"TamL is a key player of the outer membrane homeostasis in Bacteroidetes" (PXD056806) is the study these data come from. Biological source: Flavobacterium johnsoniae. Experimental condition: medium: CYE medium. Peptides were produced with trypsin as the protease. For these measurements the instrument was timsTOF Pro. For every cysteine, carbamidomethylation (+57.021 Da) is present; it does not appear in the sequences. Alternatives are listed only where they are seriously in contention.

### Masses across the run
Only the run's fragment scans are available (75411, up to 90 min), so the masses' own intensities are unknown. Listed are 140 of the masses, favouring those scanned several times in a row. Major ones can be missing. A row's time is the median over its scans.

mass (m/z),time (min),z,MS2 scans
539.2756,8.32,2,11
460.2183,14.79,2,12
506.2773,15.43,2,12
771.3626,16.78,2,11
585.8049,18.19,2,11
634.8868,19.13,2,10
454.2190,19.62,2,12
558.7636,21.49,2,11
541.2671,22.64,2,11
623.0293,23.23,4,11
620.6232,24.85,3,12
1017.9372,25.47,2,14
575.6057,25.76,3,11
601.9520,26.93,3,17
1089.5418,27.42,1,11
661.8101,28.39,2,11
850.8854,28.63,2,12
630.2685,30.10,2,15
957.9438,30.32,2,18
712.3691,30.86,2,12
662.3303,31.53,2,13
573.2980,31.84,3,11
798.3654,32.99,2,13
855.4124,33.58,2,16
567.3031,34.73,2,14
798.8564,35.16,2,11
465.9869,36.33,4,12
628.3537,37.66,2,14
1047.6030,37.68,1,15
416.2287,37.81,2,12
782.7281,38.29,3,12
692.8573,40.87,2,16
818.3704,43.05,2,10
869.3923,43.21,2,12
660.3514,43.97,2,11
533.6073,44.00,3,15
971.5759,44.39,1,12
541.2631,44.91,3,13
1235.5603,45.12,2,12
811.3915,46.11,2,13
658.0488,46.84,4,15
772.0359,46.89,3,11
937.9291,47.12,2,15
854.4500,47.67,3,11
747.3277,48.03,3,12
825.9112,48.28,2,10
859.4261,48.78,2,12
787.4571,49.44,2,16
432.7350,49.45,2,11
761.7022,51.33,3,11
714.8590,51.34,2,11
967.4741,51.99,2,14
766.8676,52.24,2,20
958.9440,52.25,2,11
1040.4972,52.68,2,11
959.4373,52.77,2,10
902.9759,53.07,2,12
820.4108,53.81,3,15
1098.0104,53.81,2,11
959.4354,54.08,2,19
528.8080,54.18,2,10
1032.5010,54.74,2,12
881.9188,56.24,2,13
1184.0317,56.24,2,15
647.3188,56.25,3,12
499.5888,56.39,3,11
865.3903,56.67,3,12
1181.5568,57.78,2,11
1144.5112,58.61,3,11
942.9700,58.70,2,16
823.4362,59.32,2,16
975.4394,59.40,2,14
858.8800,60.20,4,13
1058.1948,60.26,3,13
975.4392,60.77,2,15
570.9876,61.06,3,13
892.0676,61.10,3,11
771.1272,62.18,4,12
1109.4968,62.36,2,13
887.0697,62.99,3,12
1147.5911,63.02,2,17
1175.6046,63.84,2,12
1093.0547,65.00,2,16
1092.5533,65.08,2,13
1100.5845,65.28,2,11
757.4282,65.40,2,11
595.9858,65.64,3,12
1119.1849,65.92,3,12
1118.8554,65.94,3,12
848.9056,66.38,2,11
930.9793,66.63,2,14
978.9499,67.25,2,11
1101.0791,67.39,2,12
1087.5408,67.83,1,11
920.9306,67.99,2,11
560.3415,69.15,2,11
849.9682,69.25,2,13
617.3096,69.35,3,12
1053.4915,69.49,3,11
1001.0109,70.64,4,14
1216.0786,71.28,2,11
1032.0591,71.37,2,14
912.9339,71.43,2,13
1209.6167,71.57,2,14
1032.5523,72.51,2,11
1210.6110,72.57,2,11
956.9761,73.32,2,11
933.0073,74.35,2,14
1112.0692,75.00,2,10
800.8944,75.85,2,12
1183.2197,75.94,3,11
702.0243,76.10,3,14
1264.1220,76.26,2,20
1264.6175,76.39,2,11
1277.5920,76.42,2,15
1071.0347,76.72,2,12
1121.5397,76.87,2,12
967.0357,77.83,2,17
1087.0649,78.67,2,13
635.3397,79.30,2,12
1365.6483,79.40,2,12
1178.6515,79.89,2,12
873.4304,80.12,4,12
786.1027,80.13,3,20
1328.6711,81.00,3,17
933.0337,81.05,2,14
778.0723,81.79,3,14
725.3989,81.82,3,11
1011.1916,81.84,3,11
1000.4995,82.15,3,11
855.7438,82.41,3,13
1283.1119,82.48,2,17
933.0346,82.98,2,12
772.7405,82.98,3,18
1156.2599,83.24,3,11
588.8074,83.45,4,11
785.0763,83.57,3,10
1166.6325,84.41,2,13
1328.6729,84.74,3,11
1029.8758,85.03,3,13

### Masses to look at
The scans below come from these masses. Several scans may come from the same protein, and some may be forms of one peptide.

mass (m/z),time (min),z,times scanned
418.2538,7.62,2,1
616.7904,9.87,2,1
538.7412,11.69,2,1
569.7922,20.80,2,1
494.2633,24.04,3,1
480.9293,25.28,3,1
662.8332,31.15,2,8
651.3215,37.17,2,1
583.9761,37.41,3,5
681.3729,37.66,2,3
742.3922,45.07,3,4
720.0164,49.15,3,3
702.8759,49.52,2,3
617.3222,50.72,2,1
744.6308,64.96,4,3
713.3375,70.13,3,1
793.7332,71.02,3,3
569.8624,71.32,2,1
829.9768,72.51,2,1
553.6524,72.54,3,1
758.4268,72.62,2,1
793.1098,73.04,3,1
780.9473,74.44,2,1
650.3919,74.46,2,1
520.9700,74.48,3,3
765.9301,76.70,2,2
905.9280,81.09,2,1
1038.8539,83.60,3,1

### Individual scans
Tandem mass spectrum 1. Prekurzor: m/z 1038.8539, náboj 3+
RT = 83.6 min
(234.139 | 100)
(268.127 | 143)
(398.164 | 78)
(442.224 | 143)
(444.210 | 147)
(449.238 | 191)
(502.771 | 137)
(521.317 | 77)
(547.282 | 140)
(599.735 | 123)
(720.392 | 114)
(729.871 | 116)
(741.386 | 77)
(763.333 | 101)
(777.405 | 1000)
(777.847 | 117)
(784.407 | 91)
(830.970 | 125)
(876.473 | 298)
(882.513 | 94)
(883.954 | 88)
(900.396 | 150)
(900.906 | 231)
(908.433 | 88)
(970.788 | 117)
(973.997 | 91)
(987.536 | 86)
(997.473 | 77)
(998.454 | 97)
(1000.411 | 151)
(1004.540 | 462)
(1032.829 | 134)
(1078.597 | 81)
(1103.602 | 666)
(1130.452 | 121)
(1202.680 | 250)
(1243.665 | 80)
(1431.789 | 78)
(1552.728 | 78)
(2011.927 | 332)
Peak identities: y5+ 449.24 | y8+ 720.39 | y9+ 777.41 | y10+ 876.47 | y11+ 1004.54 | y11++ 502.77 | y12+ 1103.60 | y13+ 1202.68 | b4+ 398.16 | b8+ 1000.41 | b17+ 2011.93 | p-H2O+++ 1032.83 | TLND internal 444.21
ID: NPGEYEYFENLTLNDLVVQVGGLTGSASK
Match probability: 0.90
Other contenders: none close
Protein: Polysaccharide export protein (Fjoh_0353, A5FN31)

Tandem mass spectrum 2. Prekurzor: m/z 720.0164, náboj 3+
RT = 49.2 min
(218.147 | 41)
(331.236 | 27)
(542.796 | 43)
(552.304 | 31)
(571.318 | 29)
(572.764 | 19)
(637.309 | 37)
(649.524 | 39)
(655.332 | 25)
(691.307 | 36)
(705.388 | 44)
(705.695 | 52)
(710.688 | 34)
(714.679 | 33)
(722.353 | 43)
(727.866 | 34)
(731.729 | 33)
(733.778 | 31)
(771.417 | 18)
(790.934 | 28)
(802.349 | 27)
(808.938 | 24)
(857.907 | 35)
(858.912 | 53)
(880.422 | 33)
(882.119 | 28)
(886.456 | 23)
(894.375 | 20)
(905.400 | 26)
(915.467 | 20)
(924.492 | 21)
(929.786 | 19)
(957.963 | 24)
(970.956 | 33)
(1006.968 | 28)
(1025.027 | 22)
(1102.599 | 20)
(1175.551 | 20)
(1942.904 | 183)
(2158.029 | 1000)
Peak identities: y2+ 218.15 | y3+ 331.24 | y8+ 894.38 | y15++ 857.91 | y17+ 1942.90 | b17++ 970.96 | b16-H2O++ 905.40 | p+ 2158.03
ID: SKDLSTVRVDYMSDDDLAK
Match probability: 0.90
Other contenders: none close
Protein: Polysaccharide export protein (Fjoh_0353, A5FN31)

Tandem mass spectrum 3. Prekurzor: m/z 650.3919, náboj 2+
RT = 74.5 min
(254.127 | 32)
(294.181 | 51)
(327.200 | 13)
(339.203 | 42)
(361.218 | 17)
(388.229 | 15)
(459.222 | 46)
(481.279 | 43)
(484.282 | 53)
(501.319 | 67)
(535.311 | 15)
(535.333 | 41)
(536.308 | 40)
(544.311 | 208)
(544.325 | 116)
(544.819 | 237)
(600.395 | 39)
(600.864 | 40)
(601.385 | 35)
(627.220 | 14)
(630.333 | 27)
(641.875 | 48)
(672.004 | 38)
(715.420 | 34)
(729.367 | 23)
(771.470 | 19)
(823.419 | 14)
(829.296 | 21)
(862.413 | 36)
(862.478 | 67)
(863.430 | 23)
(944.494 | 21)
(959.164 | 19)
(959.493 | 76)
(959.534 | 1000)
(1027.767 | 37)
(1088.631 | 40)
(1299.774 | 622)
Peak identities: y3+ 388.23 | y4+ 501.32 | y5+ 600.40 | y6+ 715.42 | y7+ 862.48 | y8+ 959.53 | y9++ 544.31 | y10++ 600.86 | y4-NH3+ 484.28 | y9-H2O++ 535.31 | p-NH3++ 641.88
ID: VLKPFDVINVR
Match probability: 0.99
Other contenders: none close
Protein: Polysaccharide export protein (Fjoh_0353, A5FN31)

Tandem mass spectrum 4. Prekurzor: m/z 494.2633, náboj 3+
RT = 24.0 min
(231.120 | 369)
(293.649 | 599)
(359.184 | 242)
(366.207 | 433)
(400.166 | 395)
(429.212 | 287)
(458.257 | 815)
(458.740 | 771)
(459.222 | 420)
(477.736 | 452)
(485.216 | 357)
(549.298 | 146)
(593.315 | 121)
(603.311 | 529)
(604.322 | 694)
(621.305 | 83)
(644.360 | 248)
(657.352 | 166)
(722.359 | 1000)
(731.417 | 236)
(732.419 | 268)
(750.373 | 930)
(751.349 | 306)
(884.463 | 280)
Peak identities: y5+ 603.31 | y6+ 731.42 | y6++ 366.21 | b3+ 359.18 | b4+ 458.26 | b6+ 750.37 | y5-NH3++ 293.65
ID: RMAVYEKPEMVK
Match probability: 0.90
Other contenders: none close
Protein: Polysaccharide export protein (Fjoh_0353, A5FN31)

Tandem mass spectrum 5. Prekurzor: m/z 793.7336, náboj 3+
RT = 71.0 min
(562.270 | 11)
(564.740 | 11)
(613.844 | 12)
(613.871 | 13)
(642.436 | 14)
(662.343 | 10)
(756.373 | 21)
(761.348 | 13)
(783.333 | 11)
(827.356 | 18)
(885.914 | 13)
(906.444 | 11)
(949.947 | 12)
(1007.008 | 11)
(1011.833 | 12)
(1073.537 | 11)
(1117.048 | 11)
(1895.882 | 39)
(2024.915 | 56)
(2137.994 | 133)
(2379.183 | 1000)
Peak identities: y7+ 827.36 | y12++ 761.35 | y16+ 1895.88 | y17+ 2024.92 | y18+ 2137.99 | b11++ 613.84 | p+ 2379.18
ID: IKIEGAVFRPDYYSFTEGMR
Match probability: 0.90
Other contenders: none close
Protein: Polysaccharide export protein (Fjoh_0353, A5FN31)

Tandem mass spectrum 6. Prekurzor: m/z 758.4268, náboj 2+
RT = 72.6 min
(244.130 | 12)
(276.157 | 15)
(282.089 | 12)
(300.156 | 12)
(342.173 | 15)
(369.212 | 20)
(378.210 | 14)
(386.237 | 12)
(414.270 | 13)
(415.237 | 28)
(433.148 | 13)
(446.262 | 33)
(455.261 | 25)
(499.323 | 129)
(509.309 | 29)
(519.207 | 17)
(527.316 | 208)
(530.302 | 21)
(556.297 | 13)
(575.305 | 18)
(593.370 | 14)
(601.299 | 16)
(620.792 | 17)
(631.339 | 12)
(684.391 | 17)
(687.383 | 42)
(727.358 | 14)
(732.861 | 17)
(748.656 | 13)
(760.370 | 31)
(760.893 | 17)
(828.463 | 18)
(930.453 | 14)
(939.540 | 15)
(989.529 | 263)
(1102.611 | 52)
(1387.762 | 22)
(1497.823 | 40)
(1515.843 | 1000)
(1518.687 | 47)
Peak identities: y2+ 276.16 | y4+ 446.26 | y5+ 575.31 | y9+ 989.53 | y10+ 1102.61 | y13+ 1387.76 | b2+ 244.13 | b5+ 527.32 | b8+ 828.46 | b5-H2O+ 509.31 | a5+ 499.32 | p+ 1515.84 | IEG internal 300.16 | IPGF internal 415.24 | PGFIEG internal 601.30
ID: KDGLIPGFIEGIEK
Match probability: 0.99
Other contenders: none close
Protein: peptidylprolyl isomerase (ppiA, Q8KRN3)

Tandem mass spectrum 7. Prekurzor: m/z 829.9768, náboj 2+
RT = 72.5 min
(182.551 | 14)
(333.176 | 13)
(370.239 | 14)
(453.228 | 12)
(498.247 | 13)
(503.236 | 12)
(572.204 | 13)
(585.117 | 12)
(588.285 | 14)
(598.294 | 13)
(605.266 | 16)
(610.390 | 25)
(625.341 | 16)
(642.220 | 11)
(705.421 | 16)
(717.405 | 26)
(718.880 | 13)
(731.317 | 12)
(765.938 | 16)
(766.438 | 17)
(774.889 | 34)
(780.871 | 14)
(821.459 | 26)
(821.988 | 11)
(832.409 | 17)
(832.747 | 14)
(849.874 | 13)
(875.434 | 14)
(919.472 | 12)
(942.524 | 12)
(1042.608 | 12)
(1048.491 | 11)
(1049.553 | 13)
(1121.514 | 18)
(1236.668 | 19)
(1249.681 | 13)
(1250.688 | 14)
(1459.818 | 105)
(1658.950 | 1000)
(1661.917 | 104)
Peak identities: y3+ 333.18 | y7+ 717.41 | y10+ 1049.55 | y12+ 1249.68 | y12++ 625.34 | y14+ 1459.82 | y15++ 765.94 | b6+ 610.39 | b9+ 942.52 | p-NH3++ 821.46 | p+ 1658.95 | y15++ iso1 766.44 | y12+ iso1 1250.69
ID: KAPITVANFVTLAEGK
Match probability: 0.90
Other contenders: none close
Protein: peptidylprolyl isomerase (ppiA, Q8KRN3)

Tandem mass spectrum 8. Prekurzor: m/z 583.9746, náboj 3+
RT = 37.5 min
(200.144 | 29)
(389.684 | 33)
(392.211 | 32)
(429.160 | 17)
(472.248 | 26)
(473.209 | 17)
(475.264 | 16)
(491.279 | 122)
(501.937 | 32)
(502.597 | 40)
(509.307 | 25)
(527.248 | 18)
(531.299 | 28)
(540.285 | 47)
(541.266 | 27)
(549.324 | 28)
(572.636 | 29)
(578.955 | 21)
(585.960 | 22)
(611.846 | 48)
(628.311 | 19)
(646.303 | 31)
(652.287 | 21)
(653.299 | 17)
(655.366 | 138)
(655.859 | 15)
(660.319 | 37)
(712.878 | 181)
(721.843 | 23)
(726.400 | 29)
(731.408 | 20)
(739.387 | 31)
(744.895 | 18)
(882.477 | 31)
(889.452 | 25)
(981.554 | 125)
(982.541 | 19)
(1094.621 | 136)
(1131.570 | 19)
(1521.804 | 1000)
Peak identities: y6++ 392.21 | y7+ 882.48 | y8+ 981.55 | y8++ 491.28 | y9+ 1094.62 | y10++ 611.85 | y11++ 655.37 | y12++ 712.88 | y13+ 1521.80 | y4-NH3+ 540.29 | EPDS internal 429.16 | PDSQI internal 541.27
ID: VEPDSQIVVPERPER
Match probability: 0.99
Other contenders: none close
Protein: Polysaccharide export protein (Fjoh_0353, A5FN31)

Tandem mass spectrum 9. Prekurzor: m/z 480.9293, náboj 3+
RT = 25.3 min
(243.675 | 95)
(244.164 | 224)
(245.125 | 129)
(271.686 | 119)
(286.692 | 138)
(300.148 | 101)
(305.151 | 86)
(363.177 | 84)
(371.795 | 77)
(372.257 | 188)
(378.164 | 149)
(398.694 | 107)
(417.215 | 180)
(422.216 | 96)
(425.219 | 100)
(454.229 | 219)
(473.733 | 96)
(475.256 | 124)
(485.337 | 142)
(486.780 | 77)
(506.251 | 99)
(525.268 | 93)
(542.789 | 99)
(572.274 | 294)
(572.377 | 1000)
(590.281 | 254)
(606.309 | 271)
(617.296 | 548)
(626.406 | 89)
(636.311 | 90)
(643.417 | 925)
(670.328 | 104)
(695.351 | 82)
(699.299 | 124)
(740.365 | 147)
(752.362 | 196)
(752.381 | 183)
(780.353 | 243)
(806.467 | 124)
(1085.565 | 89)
Peak identities: y2+ 244.16 | y3+ 372.26 | y4+ 485.34 | y5+ 572.38 | y5++ 286.69 | y6+ 643.42 | y7+ 806.47 | y9++ 542.79 | b4-H2O+ 454.23 | b5-H2O+ 617.30 | b6-H2O+ 780.35 | p-NH3+++ 475.26 | VDY internal 378.16
ID: EKVDYYASIKPK
Match probability: 0.99
Other contenders: none close
Protein: peptidylprolyl isomerase (ppiA, Q8KRN3)

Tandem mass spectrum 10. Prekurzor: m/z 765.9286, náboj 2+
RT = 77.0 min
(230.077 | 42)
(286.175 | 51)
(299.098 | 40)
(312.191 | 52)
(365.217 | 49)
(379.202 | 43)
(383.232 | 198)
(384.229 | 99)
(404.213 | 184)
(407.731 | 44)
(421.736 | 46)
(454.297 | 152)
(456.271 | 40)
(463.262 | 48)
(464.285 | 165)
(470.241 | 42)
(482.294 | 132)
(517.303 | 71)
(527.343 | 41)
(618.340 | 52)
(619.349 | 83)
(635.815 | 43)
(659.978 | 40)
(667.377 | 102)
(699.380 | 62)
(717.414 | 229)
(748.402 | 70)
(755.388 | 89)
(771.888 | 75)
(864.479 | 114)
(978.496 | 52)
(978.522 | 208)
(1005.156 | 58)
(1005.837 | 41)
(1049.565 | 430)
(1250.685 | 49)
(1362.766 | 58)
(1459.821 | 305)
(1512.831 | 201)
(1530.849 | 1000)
Against scan 7, this peptide measures about 128.10 Da lighter. Shared peaks include scan 7's y7+, y10+ and y14+. Shifted by that mass: scan 7's b6+ to 482.29 (b5+ here).
Peak identities: y4+ 404.21 | y5+ 517.30 | y6+ 618.34 | y7+ 717.41 | y8+ 864.48 | y9+ 978.52 | y10+ 1049.57 | y13+ 1362.77 | y14+ 1459.82 | b4+ 383.23 | b5+ 482.29 | b7+ 667.38 | b4-H2O+ 365.22 | b5-H2O+ 464.29 | p+ 1530.85 | TLA internal 286.18 | PIT internal 312.19
ID: APITVANFVTLAEGK
Match probability: 0.99
Other contenders: none close
Protein: peptidylprolyl isomerase (ppiA, Q8KRN3)

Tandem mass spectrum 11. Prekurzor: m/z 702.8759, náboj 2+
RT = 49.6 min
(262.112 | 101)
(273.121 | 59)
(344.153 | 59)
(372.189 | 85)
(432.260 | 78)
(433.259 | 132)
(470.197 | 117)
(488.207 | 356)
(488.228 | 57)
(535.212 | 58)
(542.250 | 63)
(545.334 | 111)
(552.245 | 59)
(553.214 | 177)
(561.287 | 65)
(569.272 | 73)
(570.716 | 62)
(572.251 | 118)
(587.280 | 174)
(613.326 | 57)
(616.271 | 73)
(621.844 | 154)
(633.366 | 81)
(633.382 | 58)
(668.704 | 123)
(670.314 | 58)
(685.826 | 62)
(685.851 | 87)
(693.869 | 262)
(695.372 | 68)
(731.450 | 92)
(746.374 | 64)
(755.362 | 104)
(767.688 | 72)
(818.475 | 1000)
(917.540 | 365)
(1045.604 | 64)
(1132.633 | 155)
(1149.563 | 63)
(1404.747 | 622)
Peak identities: y4+ 432.26 | y5+ 545.33 | y7+ 731.45 | y8+ 818.48 | y9+ 917.54 | y10+ 1045.60 | y11+ 1132.63 | b3+ 273.12 | b5+ 488.21 | b6+ 587.28 | y12-H2O++ 621.84 | b5-H2O+ 470.20 | b6-H2O+ 569.27 | b8-H2O+ 755.36 | p-H2O++ 693.87 | p+ 1404.75
ID: SGQSQVSVSLSGIR
Match probability: 0.99
Other contenders: none close
Protein: Polysaccharide export protein (Fjoh_0353, A5FN31)

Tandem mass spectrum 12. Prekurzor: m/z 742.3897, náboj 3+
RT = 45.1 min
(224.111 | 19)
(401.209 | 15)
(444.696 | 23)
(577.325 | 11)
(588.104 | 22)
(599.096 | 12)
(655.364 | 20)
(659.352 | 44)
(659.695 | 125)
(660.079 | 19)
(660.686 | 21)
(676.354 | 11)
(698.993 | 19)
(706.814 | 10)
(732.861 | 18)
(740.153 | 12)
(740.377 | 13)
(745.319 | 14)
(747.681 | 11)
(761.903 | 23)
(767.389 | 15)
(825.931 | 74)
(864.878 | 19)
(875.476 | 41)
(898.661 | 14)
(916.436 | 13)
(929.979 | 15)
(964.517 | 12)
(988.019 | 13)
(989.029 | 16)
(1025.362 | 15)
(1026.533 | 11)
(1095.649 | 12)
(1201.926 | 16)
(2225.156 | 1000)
Peak identities: y3+ 401.21 | y11++ 655.36 | y14++ 825.93 | y15++ 875.48 | y17++ 988.02 | b8+ 916.44 | y8-NH3+ 964.52 | b14-NH3++ 761.90 | p+ 2225.16
ID: SYPKVEPDSQIVVPERPER
Match probability: 0.90
Other contenders: none close
Protein: Polysaccharide export protein (Fjoh_0353, A5FN31)

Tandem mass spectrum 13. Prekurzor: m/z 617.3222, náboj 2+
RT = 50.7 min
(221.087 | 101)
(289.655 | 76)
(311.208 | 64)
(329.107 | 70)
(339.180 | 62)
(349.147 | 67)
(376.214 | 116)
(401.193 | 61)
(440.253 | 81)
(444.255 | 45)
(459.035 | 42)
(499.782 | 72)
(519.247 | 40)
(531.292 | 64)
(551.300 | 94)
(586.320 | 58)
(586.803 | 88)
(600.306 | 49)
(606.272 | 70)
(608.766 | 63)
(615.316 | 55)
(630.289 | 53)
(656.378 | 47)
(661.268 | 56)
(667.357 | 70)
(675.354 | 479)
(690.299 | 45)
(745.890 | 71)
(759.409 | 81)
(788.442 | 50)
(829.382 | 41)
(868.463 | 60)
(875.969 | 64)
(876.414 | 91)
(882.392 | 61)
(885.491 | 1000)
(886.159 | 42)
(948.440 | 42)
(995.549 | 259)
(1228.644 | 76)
Peak identities: y5++ 289.66 | y6+ 675.35 | y7+ 788.44 | y8+ 885.49 | b3+ 349.15 | y8-NH3+ 868.46
ID: GYQPIPFQAGR
Match probability: 0.90
Other contenders: none close
Protein: peptidylprolyl isomerase (ppiA, Q8KRN3)

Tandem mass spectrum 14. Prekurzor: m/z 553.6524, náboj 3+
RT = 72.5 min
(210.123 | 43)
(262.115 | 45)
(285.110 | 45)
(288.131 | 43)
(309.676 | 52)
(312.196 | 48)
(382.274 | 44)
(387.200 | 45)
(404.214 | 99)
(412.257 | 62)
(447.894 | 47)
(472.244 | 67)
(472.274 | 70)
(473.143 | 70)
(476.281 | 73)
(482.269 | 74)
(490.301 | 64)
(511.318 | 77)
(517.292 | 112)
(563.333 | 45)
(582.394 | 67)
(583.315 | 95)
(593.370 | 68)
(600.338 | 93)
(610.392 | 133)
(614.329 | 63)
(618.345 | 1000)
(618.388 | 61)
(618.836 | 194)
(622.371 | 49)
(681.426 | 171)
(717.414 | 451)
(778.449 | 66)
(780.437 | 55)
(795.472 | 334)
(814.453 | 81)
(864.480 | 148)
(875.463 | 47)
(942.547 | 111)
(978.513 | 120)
Against scan 10, this peptide measures about 128.09 Da heavier. The peaks in common include scan 10's y4+, y5+, y6+, y7+ and y8+. Moved by the same mass: scan 10's b4+ to 511.32 (b5+ here), b5+ to 610.39 (b6+ here), b7+ to 795.47 (b8+ here).
Peak identities: y4+ 404.21 | y5+ 517.29 | y6+ 618.35 | y6++ 309.68 | y7+ 717.41 | y8+ 864.48 | b5+ 511.32 | b6+ 610.39 | b7+ 681.43 | b8+ 795.47 | b9+ 942.55 | y6-H2O+ 600.34 | b6-NH3+ 593.37 | b8-NH3+ 778.45 | a6+ 582.39
ID: KAPITVANFVTLAEGK
Match probability: 0.99
Other contenders: none close
Protein: peptidylprolyl isomerase (ppiA, Q8KRN3)

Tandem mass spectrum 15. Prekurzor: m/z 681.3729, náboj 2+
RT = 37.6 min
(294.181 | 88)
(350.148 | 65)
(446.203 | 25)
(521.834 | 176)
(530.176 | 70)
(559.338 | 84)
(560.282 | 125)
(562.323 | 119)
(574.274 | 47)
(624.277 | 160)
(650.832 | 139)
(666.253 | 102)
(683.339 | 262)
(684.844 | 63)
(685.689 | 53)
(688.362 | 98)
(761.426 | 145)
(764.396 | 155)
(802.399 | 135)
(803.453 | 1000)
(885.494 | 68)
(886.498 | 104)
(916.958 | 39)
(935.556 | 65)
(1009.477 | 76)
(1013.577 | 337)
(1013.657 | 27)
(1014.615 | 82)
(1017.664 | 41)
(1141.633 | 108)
Peak identities: y5+ 559.34 | y7+ 803.45 | y9+ 1013.58 | y10+ 1141.63 | b4+ 446.20
ID: GYQPIPFQAGRK
Match probability: 0.90
Other contenders: none close
Protein: peptidylprolyl isomerase (ppiA, Q8KRN3)

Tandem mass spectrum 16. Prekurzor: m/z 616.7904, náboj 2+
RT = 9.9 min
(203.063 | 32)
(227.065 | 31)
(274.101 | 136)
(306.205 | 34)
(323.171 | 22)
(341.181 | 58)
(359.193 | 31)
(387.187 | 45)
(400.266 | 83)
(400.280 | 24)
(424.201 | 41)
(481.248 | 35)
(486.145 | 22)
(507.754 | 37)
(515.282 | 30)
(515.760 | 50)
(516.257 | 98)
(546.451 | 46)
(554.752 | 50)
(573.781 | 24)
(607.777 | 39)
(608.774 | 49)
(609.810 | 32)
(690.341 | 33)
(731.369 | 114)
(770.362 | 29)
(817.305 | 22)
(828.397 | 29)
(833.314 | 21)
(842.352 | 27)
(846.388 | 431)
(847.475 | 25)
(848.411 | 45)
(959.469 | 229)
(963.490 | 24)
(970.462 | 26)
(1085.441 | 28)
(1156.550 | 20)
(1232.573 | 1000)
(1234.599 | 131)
Peak identities: y3+ 400.27 | y6+ 731.37 | y7+ 846.39 | y8+ 959.47 | y9++ 515.76 | b2+ 203.06 | b3+ 274.10 | b4+ 387.19 | b8+ 833.31 | y7-H2O+ 828.40 | a4+ 359.19 | p-H2O++ 607.78 | p+ 1232.57 | DPK internal 341.18
ID: SDAIDDTDPKR
Match probability: 0.99
Other contenders: none close
Protein: Polysaccharide export protein (Fjoh_0353, A5FN31)

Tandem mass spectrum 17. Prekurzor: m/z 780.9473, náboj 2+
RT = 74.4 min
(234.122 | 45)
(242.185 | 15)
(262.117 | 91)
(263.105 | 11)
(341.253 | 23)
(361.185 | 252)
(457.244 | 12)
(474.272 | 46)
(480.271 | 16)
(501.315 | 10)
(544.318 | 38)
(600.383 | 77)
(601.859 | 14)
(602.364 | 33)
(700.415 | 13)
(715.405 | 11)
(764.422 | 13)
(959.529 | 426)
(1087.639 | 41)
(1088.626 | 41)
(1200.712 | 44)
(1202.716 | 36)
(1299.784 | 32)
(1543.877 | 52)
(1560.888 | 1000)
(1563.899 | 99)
Against scan 3, the neutral mass is about 261.11 Da heavier. Recurring here: that scan's y4+, y5+, y6+, y8+ and y9++.
Peak identities: y4+ 501.32 | y5+ 600.38 | y6+ 715.41 | y8+ 959.53 | y8++ 480.27 | y9+ 1087.64 | y9++ 544.32 | y10+ 1200.71 | y11+ 1299.78 | b2+ 262.12 | b3+ 361.19 | b4+ 474.27 | b5+ 602.36 | b4-NH3+ 457.24 | a2+ 234.12 | p+ 1560.89 | LK internal 242.19 | FD internal 263.11 | VLK internal 341.25
ID: NFVLKPFDVINVR
Match probability: 0.99
Other contenders: none close
Protein: Polysaccharide export protein (Fjoh_0353, A5FN31)

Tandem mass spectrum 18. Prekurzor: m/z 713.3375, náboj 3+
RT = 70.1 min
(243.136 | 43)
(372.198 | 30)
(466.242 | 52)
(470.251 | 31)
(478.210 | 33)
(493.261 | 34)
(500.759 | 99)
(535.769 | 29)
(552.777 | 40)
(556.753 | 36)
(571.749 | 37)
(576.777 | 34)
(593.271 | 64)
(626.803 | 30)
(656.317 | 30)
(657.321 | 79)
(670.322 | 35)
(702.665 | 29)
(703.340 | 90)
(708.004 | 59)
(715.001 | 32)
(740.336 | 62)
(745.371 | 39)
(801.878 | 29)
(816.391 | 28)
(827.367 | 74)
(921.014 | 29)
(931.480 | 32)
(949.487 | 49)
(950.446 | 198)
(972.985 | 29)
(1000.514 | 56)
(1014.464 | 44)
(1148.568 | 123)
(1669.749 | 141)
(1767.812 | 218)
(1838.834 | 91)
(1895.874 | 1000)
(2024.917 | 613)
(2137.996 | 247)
Compared with scan 5, this peptide measures about 241.19 Da lighter. Shared peaks include that scan's y7+, y16+ and y17+. Shifted by that mass, divided by the ion's charge: scan 5's b11++ to 493.26 (b9++ here).
Peak identities: y5+ 593.27 | y6+ 740.34 | y7+ 827.37 | y14+ 1767.81 | y15+ 1838.83 | y16+ 1895.87 | y17+ 2024.92 | b2+ 243.14 | b9++ 493.26 | b10+ 1148.57 | b11++ 656.32 | p+ 2138.00
ID: IEGAVFRPDYYSFTEGMR
Match probability: 0.99
Other contenders: none close
Protein: Polysaccharide export protein (Fjoh_0353, A5FN31)

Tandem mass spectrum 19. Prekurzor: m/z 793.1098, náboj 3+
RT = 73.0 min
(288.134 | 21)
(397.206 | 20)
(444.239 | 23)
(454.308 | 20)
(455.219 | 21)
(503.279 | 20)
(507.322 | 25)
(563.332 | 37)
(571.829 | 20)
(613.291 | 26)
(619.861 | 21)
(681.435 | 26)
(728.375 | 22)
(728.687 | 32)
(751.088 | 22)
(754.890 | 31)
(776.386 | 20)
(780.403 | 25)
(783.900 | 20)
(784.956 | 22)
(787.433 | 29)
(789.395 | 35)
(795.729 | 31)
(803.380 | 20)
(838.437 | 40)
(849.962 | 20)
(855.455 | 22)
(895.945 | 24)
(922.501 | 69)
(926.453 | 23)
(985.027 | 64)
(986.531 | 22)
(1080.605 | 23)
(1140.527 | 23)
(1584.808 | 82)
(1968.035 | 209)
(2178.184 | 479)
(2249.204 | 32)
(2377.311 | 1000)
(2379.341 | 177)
Peak identities: y8+ 922.50 | y18+ 1968.04 | y20+ 2178.18 | y21+ 2249.20 | b7+ 681.44 | b11++ 571.83 | y20-H2O++ 1080.61 | b12-NH3++ 619.86 | p-NH3+++ 787.43 | p+ 2377.31
ID: KAPITVANFVTLAEGKNEFVTK
Match probability: 0.90
Other contenders: none close
Protein: peptidylprolyl isomerase (ppiA, Q8KRN3)

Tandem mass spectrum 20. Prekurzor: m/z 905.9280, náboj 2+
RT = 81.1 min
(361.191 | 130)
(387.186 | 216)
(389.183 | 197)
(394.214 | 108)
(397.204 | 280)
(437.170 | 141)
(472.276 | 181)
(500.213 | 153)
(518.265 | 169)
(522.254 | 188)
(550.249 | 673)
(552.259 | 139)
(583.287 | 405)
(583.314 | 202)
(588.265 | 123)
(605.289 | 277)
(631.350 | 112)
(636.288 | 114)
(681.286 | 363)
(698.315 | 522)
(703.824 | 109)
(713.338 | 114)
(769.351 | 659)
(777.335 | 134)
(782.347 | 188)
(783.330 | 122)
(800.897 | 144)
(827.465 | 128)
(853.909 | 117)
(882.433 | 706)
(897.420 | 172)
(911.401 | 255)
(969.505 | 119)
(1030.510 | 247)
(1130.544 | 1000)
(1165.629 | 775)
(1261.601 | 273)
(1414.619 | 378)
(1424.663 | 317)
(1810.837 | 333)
Peak identities: y3+ 397.20 | y4+ 583.29 | y5+ 698.32 | y6+ 769.35 | y7+ 882.43 | y9+ 1130.54 | y10+ 1261.60 | y11+ 1424.66 | b4+ 387.19 | b5+ 550.25 | b6+ 681.29 | b7+ 782.35 | b12+ 1414.62 | y11-H2O++ 703.82 | y14-NH3++ 853.91 | b8-H2O+ 911.40 | a5+ 522.25 | p-NH3++ 897.42 | p+ 1810.84
ID: SGIEYMTFLADWYSK
Match probability: 0.90
Other contenders: none close
Protein: Homospermidine synthase (Spermidine-specific) (SAMN05444388_11543, A0A1M5UYE9)

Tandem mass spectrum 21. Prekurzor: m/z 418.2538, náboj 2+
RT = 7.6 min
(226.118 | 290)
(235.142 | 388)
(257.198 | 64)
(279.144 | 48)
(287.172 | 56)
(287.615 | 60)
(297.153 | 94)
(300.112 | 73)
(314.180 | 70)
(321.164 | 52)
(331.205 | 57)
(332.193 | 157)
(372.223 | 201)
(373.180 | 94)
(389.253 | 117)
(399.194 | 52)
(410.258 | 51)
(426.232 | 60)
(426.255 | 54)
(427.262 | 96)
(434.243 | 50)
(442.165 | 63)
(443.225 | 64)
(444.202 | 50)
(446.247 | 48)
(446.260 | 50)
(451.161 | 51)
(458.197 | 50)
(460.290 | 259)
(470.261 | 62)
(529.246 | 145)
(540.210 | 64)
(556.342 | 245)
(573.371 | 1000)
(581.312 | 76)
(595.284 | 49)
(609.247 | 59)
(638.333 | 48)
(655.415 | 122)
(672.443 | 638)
Peak identities: y3+ 389.25 | y4+ 460.29 | y5+ 573.37 | y6+ 672.44 | y2-H2O+ 257.20 | y3-NH3+ 372.22 | y5-NH3+ 556.34 | y6-NH3+ 655.42 | a2+ 235.14 | ANK internal 314.18
ID: YVLANKK
Match probability: 0.98
Other contenders: none close
Protein: Polysaccharide export protein (Fjoh_0353, A5FN31)

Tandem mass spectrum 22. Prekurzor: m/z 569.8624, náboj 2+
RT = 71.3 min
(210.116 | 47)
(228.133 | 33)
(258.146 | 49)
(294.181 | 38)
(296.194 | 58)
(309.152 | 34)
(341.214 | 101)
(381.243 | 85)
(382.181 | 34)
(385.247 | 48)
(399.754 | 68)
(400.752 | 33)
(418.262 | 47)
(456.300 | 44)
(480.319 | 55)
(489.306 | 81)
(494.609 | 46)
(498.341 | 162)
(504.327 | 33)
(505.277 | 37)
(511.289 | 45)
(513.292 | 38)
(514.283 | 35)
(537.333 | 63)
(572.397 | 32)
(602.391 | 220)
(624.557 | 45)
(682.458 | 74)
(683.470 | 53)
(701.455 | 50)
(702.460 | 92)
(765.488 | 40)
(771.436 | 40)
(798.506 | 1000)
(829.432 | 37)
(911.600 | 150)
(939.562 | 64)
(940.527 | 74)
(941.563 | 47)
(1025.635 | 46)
Peak identities: y7+ 798.51 | y7++ 399.75 | y8+ 911.60 | y8++ 456.30 | y9+ 1025.64 | b2+ 228.13 | b3+ 341.21
ID: LNIQKLKPGK
Match probability: 0.60
Other contenders: none close
Protein: Alpha-L-rhamnosidase (SAMN05444388_112106, A0A1M5TZR1), if the peptide is right

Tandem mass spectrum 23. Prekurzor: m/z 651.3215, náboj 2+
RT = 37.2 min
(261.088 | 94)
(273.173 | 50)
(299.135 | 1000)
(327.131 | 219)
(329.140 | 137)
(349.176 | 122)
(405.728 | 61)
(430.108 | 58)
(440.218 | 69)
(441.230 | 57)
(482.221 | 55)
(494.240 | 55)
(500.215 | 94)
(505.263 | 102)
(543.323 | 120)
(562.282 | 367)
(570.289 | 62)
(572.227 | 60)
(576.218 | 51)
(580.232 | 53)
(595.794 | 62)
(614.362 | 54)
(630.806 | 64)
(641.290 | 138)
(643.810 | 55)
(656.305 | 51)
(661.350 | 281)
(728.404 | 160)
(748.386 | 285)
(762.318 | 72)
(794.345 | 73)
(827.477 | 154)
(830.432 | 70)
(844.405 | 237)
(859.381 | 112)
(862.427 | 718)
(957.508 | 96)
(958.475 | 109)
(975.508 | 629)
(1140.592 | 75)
Peak identities: y3+ 349.18 | y5+ 505.26 | y6+ 562.28 | y7+ 661.35 | y8+ 748.39 | y9+ 862.43 | y10+ 975.51 | b2+ 327.13 | b3+ 440.22 | b5+ 641.29 | y9-H2O+ 844.41 | y10-H2O+ 957.51 | y10-NH3+ 958.48 | a2+ 299.14
ID: YYINSVGGVDSK
Match probability: 0.99
Other contenders: none close
Protein: Polysaccharide export protein (Fjoh_0353, A5FN31)
Another precursor seems to contribute: SEEMVNAGTIPR, 2+, precursor 652.32. Ions: y5+ 543.32 | y6+ 614.36 | y7+ 728.40 | y8+ 827.48

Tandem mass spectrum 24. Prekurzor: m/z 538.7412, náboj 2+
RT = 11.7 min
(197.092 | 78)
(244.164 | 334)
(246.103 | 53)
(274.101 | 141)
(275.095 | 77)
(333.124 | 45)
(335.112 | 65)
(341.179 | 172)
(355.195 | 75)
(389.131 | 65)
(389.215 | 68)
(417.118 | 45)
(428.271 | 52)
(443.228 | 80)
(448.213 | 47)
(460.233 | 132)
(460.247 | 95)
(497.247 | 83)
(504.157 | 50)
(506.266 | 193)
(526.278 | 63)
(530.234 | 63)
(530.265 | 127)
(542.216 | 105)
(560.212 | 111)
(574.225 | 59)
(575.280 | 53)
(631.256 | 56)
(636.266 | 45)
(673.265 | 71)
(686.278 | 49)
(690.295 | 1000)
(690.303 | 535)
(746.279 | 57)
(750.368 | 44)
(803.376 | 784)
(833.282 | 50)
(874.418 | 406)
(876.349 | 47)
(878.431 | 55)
Relative to scan 16, the neutral mass is about 156.10 Da lighter. Shared peaks include scan 16's b3+. Moved by the same mass: that scan's y3+ to 244.16 (y2+ here), y7+ to 690.30 (y6+ here), y8+ to 803.38 (y7+ here).
Peak identities: y2+ 244.16 | y4+ 460.23 | y6+ 690.30 | y7+ 803.38 | y8+ 874.42 | b3+ 274.10 | y3-H2O+ 341.18 | y6-NH3+ 673.27 | p-NH3++ 530.23
ID: SDAIDDTDPK
Match probability: 0.99
Other contenders: none close
Protein: Polysaccharide export protein (Fjoh_0353, A5FN31)

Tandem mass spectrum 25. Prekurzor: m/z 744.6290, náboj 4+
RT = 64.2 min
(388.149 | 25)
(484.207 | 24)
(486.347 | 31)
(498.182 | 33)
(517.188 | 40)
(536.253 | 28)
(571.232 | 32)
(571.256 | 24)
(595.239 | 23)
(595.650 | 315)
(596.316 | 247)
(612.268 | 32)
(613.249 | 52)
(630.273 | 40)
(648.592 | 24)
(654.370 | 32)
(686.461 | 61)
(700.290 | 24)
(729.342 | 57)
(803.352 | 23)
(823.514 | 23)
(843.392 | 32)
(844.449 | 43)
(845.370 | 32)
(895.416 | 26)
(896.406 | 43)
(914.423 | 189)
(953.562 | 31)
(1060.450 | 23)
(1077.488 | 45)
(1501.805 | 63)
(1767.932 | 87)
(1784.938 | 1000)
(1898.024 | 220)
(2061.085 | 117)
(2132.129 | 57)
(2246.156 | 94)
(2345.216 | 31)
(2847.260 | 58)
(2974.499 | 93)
Peak identities: none made
ID: unassigned

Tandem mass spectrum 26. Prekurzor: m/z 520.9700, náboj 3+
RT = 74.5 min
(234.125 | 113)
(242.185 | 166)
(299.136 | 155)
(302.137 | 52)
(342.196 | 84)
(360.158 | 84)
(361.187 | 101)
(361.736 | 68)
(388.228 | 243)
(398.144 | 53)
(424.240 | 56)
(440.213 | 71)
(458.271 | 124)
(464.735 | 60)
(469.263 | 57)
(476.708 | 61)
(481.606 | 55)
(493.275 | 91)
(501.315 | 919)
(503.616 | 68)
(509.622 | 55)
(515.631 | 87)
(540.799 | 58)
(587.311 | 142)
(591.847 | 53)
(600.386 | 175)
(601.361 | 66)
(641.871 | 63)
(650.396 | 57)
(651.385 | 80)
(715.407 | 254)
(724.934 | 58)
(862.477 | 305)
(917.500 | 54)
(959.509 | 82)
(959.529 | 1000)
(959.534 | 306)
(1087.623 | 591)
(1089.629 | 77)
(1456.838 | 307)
Same neutral mass as scan 17, in a different charge state and at about the same time. Shared peaks include scan 17's b3+, y4+, y5+, y6+, y8+ and y9+.
Peak identities: y3+ 388.23 | y4+ 501.32 | y5+ 600.39 | y6+ 715.41 | y7+ 862.48 | y8+ 959.53 | y9+ 1087.62 | y11++ 650.40 | b3+ 361.19 | y10-H2O++ 591.85 | y11-NH3++ 641.87 | a2+ 234.13 | LK internal 242.19 | PFD internal 360.16
ID: NFVLKPFDVINVR
Match probability: 0.99
Other contenders: none close
Protein: Polysaccharide export protein (Fjoh_0353, A5FN31)

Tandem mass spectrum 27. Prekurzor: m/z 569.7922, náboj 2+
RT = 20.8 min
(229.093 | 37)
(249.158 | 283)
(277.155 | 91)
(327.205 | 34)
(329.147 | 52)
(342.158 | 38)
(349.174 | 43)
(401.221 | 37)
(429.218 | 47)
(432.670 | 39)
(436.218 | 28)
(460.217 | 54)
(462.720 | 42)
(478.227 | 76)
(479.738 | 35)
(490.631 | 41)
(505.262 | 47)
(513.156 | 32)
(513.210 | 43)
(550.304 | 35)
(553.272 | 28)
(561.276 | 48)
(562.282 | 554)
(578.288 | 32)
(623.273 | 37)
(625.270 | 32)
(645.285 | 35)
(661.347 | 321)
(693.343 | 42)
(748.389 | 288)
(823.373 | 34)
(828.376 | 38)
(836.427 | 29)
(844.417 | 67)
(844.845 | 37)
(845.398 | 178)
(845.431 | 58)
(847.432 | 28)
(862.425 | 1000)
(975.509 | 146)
Against scan 23, this peptide measures about 163.06 Da lighter. Recurring here: scan 23's y3+, y5+, y6+, y7+, y8+, y9+ and y10+. Shifted by that mass: scan 23's b3+ to 277.16 (b2+ here), b5+ to 478.23 (b4+ here).
Peak identities: y3+ 349.17 | y5+ 505.26 | y6+ 562.28 | y7+ 661.35 | y8+ 748.39 | y9+ 862.43 | y10+ 975.51 | b2+ 277.16 | b4+ 478.23 | y9-H2O+ 844.42 | y9-NH3+ 845.40 | y10-NH3++ 479.74 | b4-H2O+ 460.22 | a2+ 249.16 | p-NH3++ 561.28 | GGVD internal 329.15
ID: YINSVGGVDSK
Match probability: 0.99
Other contenders: none close
Protein: Polysaccharide export protein (Fjoh_0353, A5FN31)

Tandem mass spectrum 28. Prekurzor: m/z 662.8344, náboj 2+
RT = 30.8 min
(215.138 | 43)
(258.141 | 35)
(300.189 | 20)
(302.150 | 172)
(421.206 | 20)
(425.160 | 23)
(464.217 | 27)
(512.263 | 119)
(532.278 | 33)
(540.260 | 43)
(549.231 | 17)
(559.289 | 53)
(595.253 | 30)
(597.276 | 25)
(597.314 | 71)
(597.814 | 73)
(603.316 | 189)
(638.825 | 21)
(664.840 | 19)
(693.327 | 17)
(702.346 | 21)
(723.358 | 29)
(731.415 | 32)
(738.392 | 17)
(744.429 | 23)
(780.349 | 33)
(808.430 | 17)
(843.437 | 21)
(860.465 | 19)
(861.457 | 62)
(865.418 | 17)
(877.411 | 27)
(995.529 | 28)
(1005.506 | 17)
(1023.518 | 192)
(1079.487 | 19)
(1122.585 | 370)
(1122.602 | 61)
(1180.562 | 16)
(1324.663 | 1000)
Relative to scan 4, the neutral mass is about 156.11 Da lighter. The peaks in common include scan 4's y5+ and y6+. Moved by the same mass: scan 4's b4+ to 302.15 (b3+ here).
Peak identities: y5+ 603.32 | y6+ 731.42 | y8+ 1023.52 | y8++ 512.26 | y9+ 1122.59 | y10++ 597.31 | b3+ 302.15 | b9+ 1079.49 | y7-NH3+ 843.44 | y8-H2O+ 1005.51 | p+ 1324.66 | YEK internal 421.21 | y10++ iso1 597.81
ID: MAVYEKPEMVK
Match probability: 0.99
Other contenders: none close
Protein: Polysaccharide export protein (Fjoh_0353, A5FN31)

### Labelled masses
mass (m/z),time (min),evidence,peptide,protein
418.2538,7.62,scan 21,YVLANKK,Polysaccharide export protein (A5FN31)
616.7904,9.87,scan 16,SDAIDDTDPKR,Polysaccharide export protein (A5FN31)
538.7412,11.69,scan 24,SDAIDDTDPK,Polysaccharide export protein (A5FN31)
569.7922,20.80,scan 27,YINSVGGVDSK,Polysaccharide export protein (A5FN31)
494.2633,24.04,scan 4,RMAVYEKPEMVK,Polysaccharide export protein (A5FN31)
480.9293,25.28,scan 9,EKVDYYASIKPK,ppiA
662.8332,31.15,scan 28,MAVYEKPEMVK,Polysaccharide export protein (A5FN31)
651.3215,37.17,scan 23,YYINSVGGVDSK,Polysaccharide export protein (A5FN31)
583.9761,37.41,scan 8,VEPDSQIVVPERPER,Polysaccharide export protein (A5FN31)
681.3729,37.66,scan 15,GYQPIPFQAGRK,ppiA
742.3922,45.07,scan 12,SYPKVEPDSQIVVPERPER,Polysaccharide export protein (A5FN31)
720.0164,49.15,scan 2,SKDLSTVRVDYMSDDDLAK,Polysaccharide export protein (A5FN31)
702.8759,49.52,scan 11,SGQSQVSVSLSGIR,Polysaccharide export protein (A5FN31)
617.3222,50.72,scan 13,GYQPIPFQAGR,ppiA
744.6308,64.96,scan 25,unknown,-
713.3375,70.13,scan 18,IEGAVFRPDYYSFTEGMR,Polysaccharide export protein (A5FN31)
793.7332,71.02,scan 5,IKIEGAVFRPDYYSFTEGMR,Polysaccharide export protein (A5FN31)
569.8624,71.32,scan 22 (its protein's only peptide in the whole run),LNIQKLKPGK (uncertain),"Alpha-L-rhamnosidase (A0A1M5TZR1), if the peptide is right (rests on one peptide)"
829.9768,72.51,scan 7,KAPITVANFVTLAEGK,ppiA
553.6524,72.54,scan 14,KAPITVANFVTLAEGK,ppiA
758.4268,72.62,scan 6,KDGLIPGFIEGIEK,ppiA
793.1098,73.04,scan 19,KAPITVANFVTLAEGKNEFVTK,ppiA
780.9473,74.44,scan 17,NFVLKPFDVINVR,Polysaccharide export protein (A5FN31)
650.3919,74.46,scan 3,VLKPFDVINVR,Polysaccharide export protein (A5FN31)
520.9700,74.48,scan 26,NFVLKPFDVINVR,Polysaccharide export protein (A5FN31)
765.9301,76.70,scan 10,APITVANFVTLAEGK,ppiA
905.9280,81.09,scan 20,SGIEYMTFLADWYSK,Homospermidine synthase (Spermidine-specific) (A0A1M5UYE9)
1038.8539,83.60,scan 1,NPGEYEYFENLTLNDLVVQVGGLTGSASK,Polysaccharide export protein (A5FN31)

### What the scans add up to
- Scans 1, 2, 3, 4, 5, 8, 11, 12, 16, 17, 18, 21, 23, 24, 26, 27 and 28: 16 peptides of Polysaccharide export protein (Fjoh_0353, A5FN31). These scans cover residues 27-45, 221-234, 403-422, 502-530, 540-550, 568-592, 603-609, 748-759 and 785-803 of its 830 residues.
- Scans 6, 7, 9, 10, 13, 14, 15 and 19: 7 peptides of peptidylprolyl isomerase (ppiA, Q8KRN3). These scans cover residues 47-68, 216-227 and 291-315 of its 357 residues.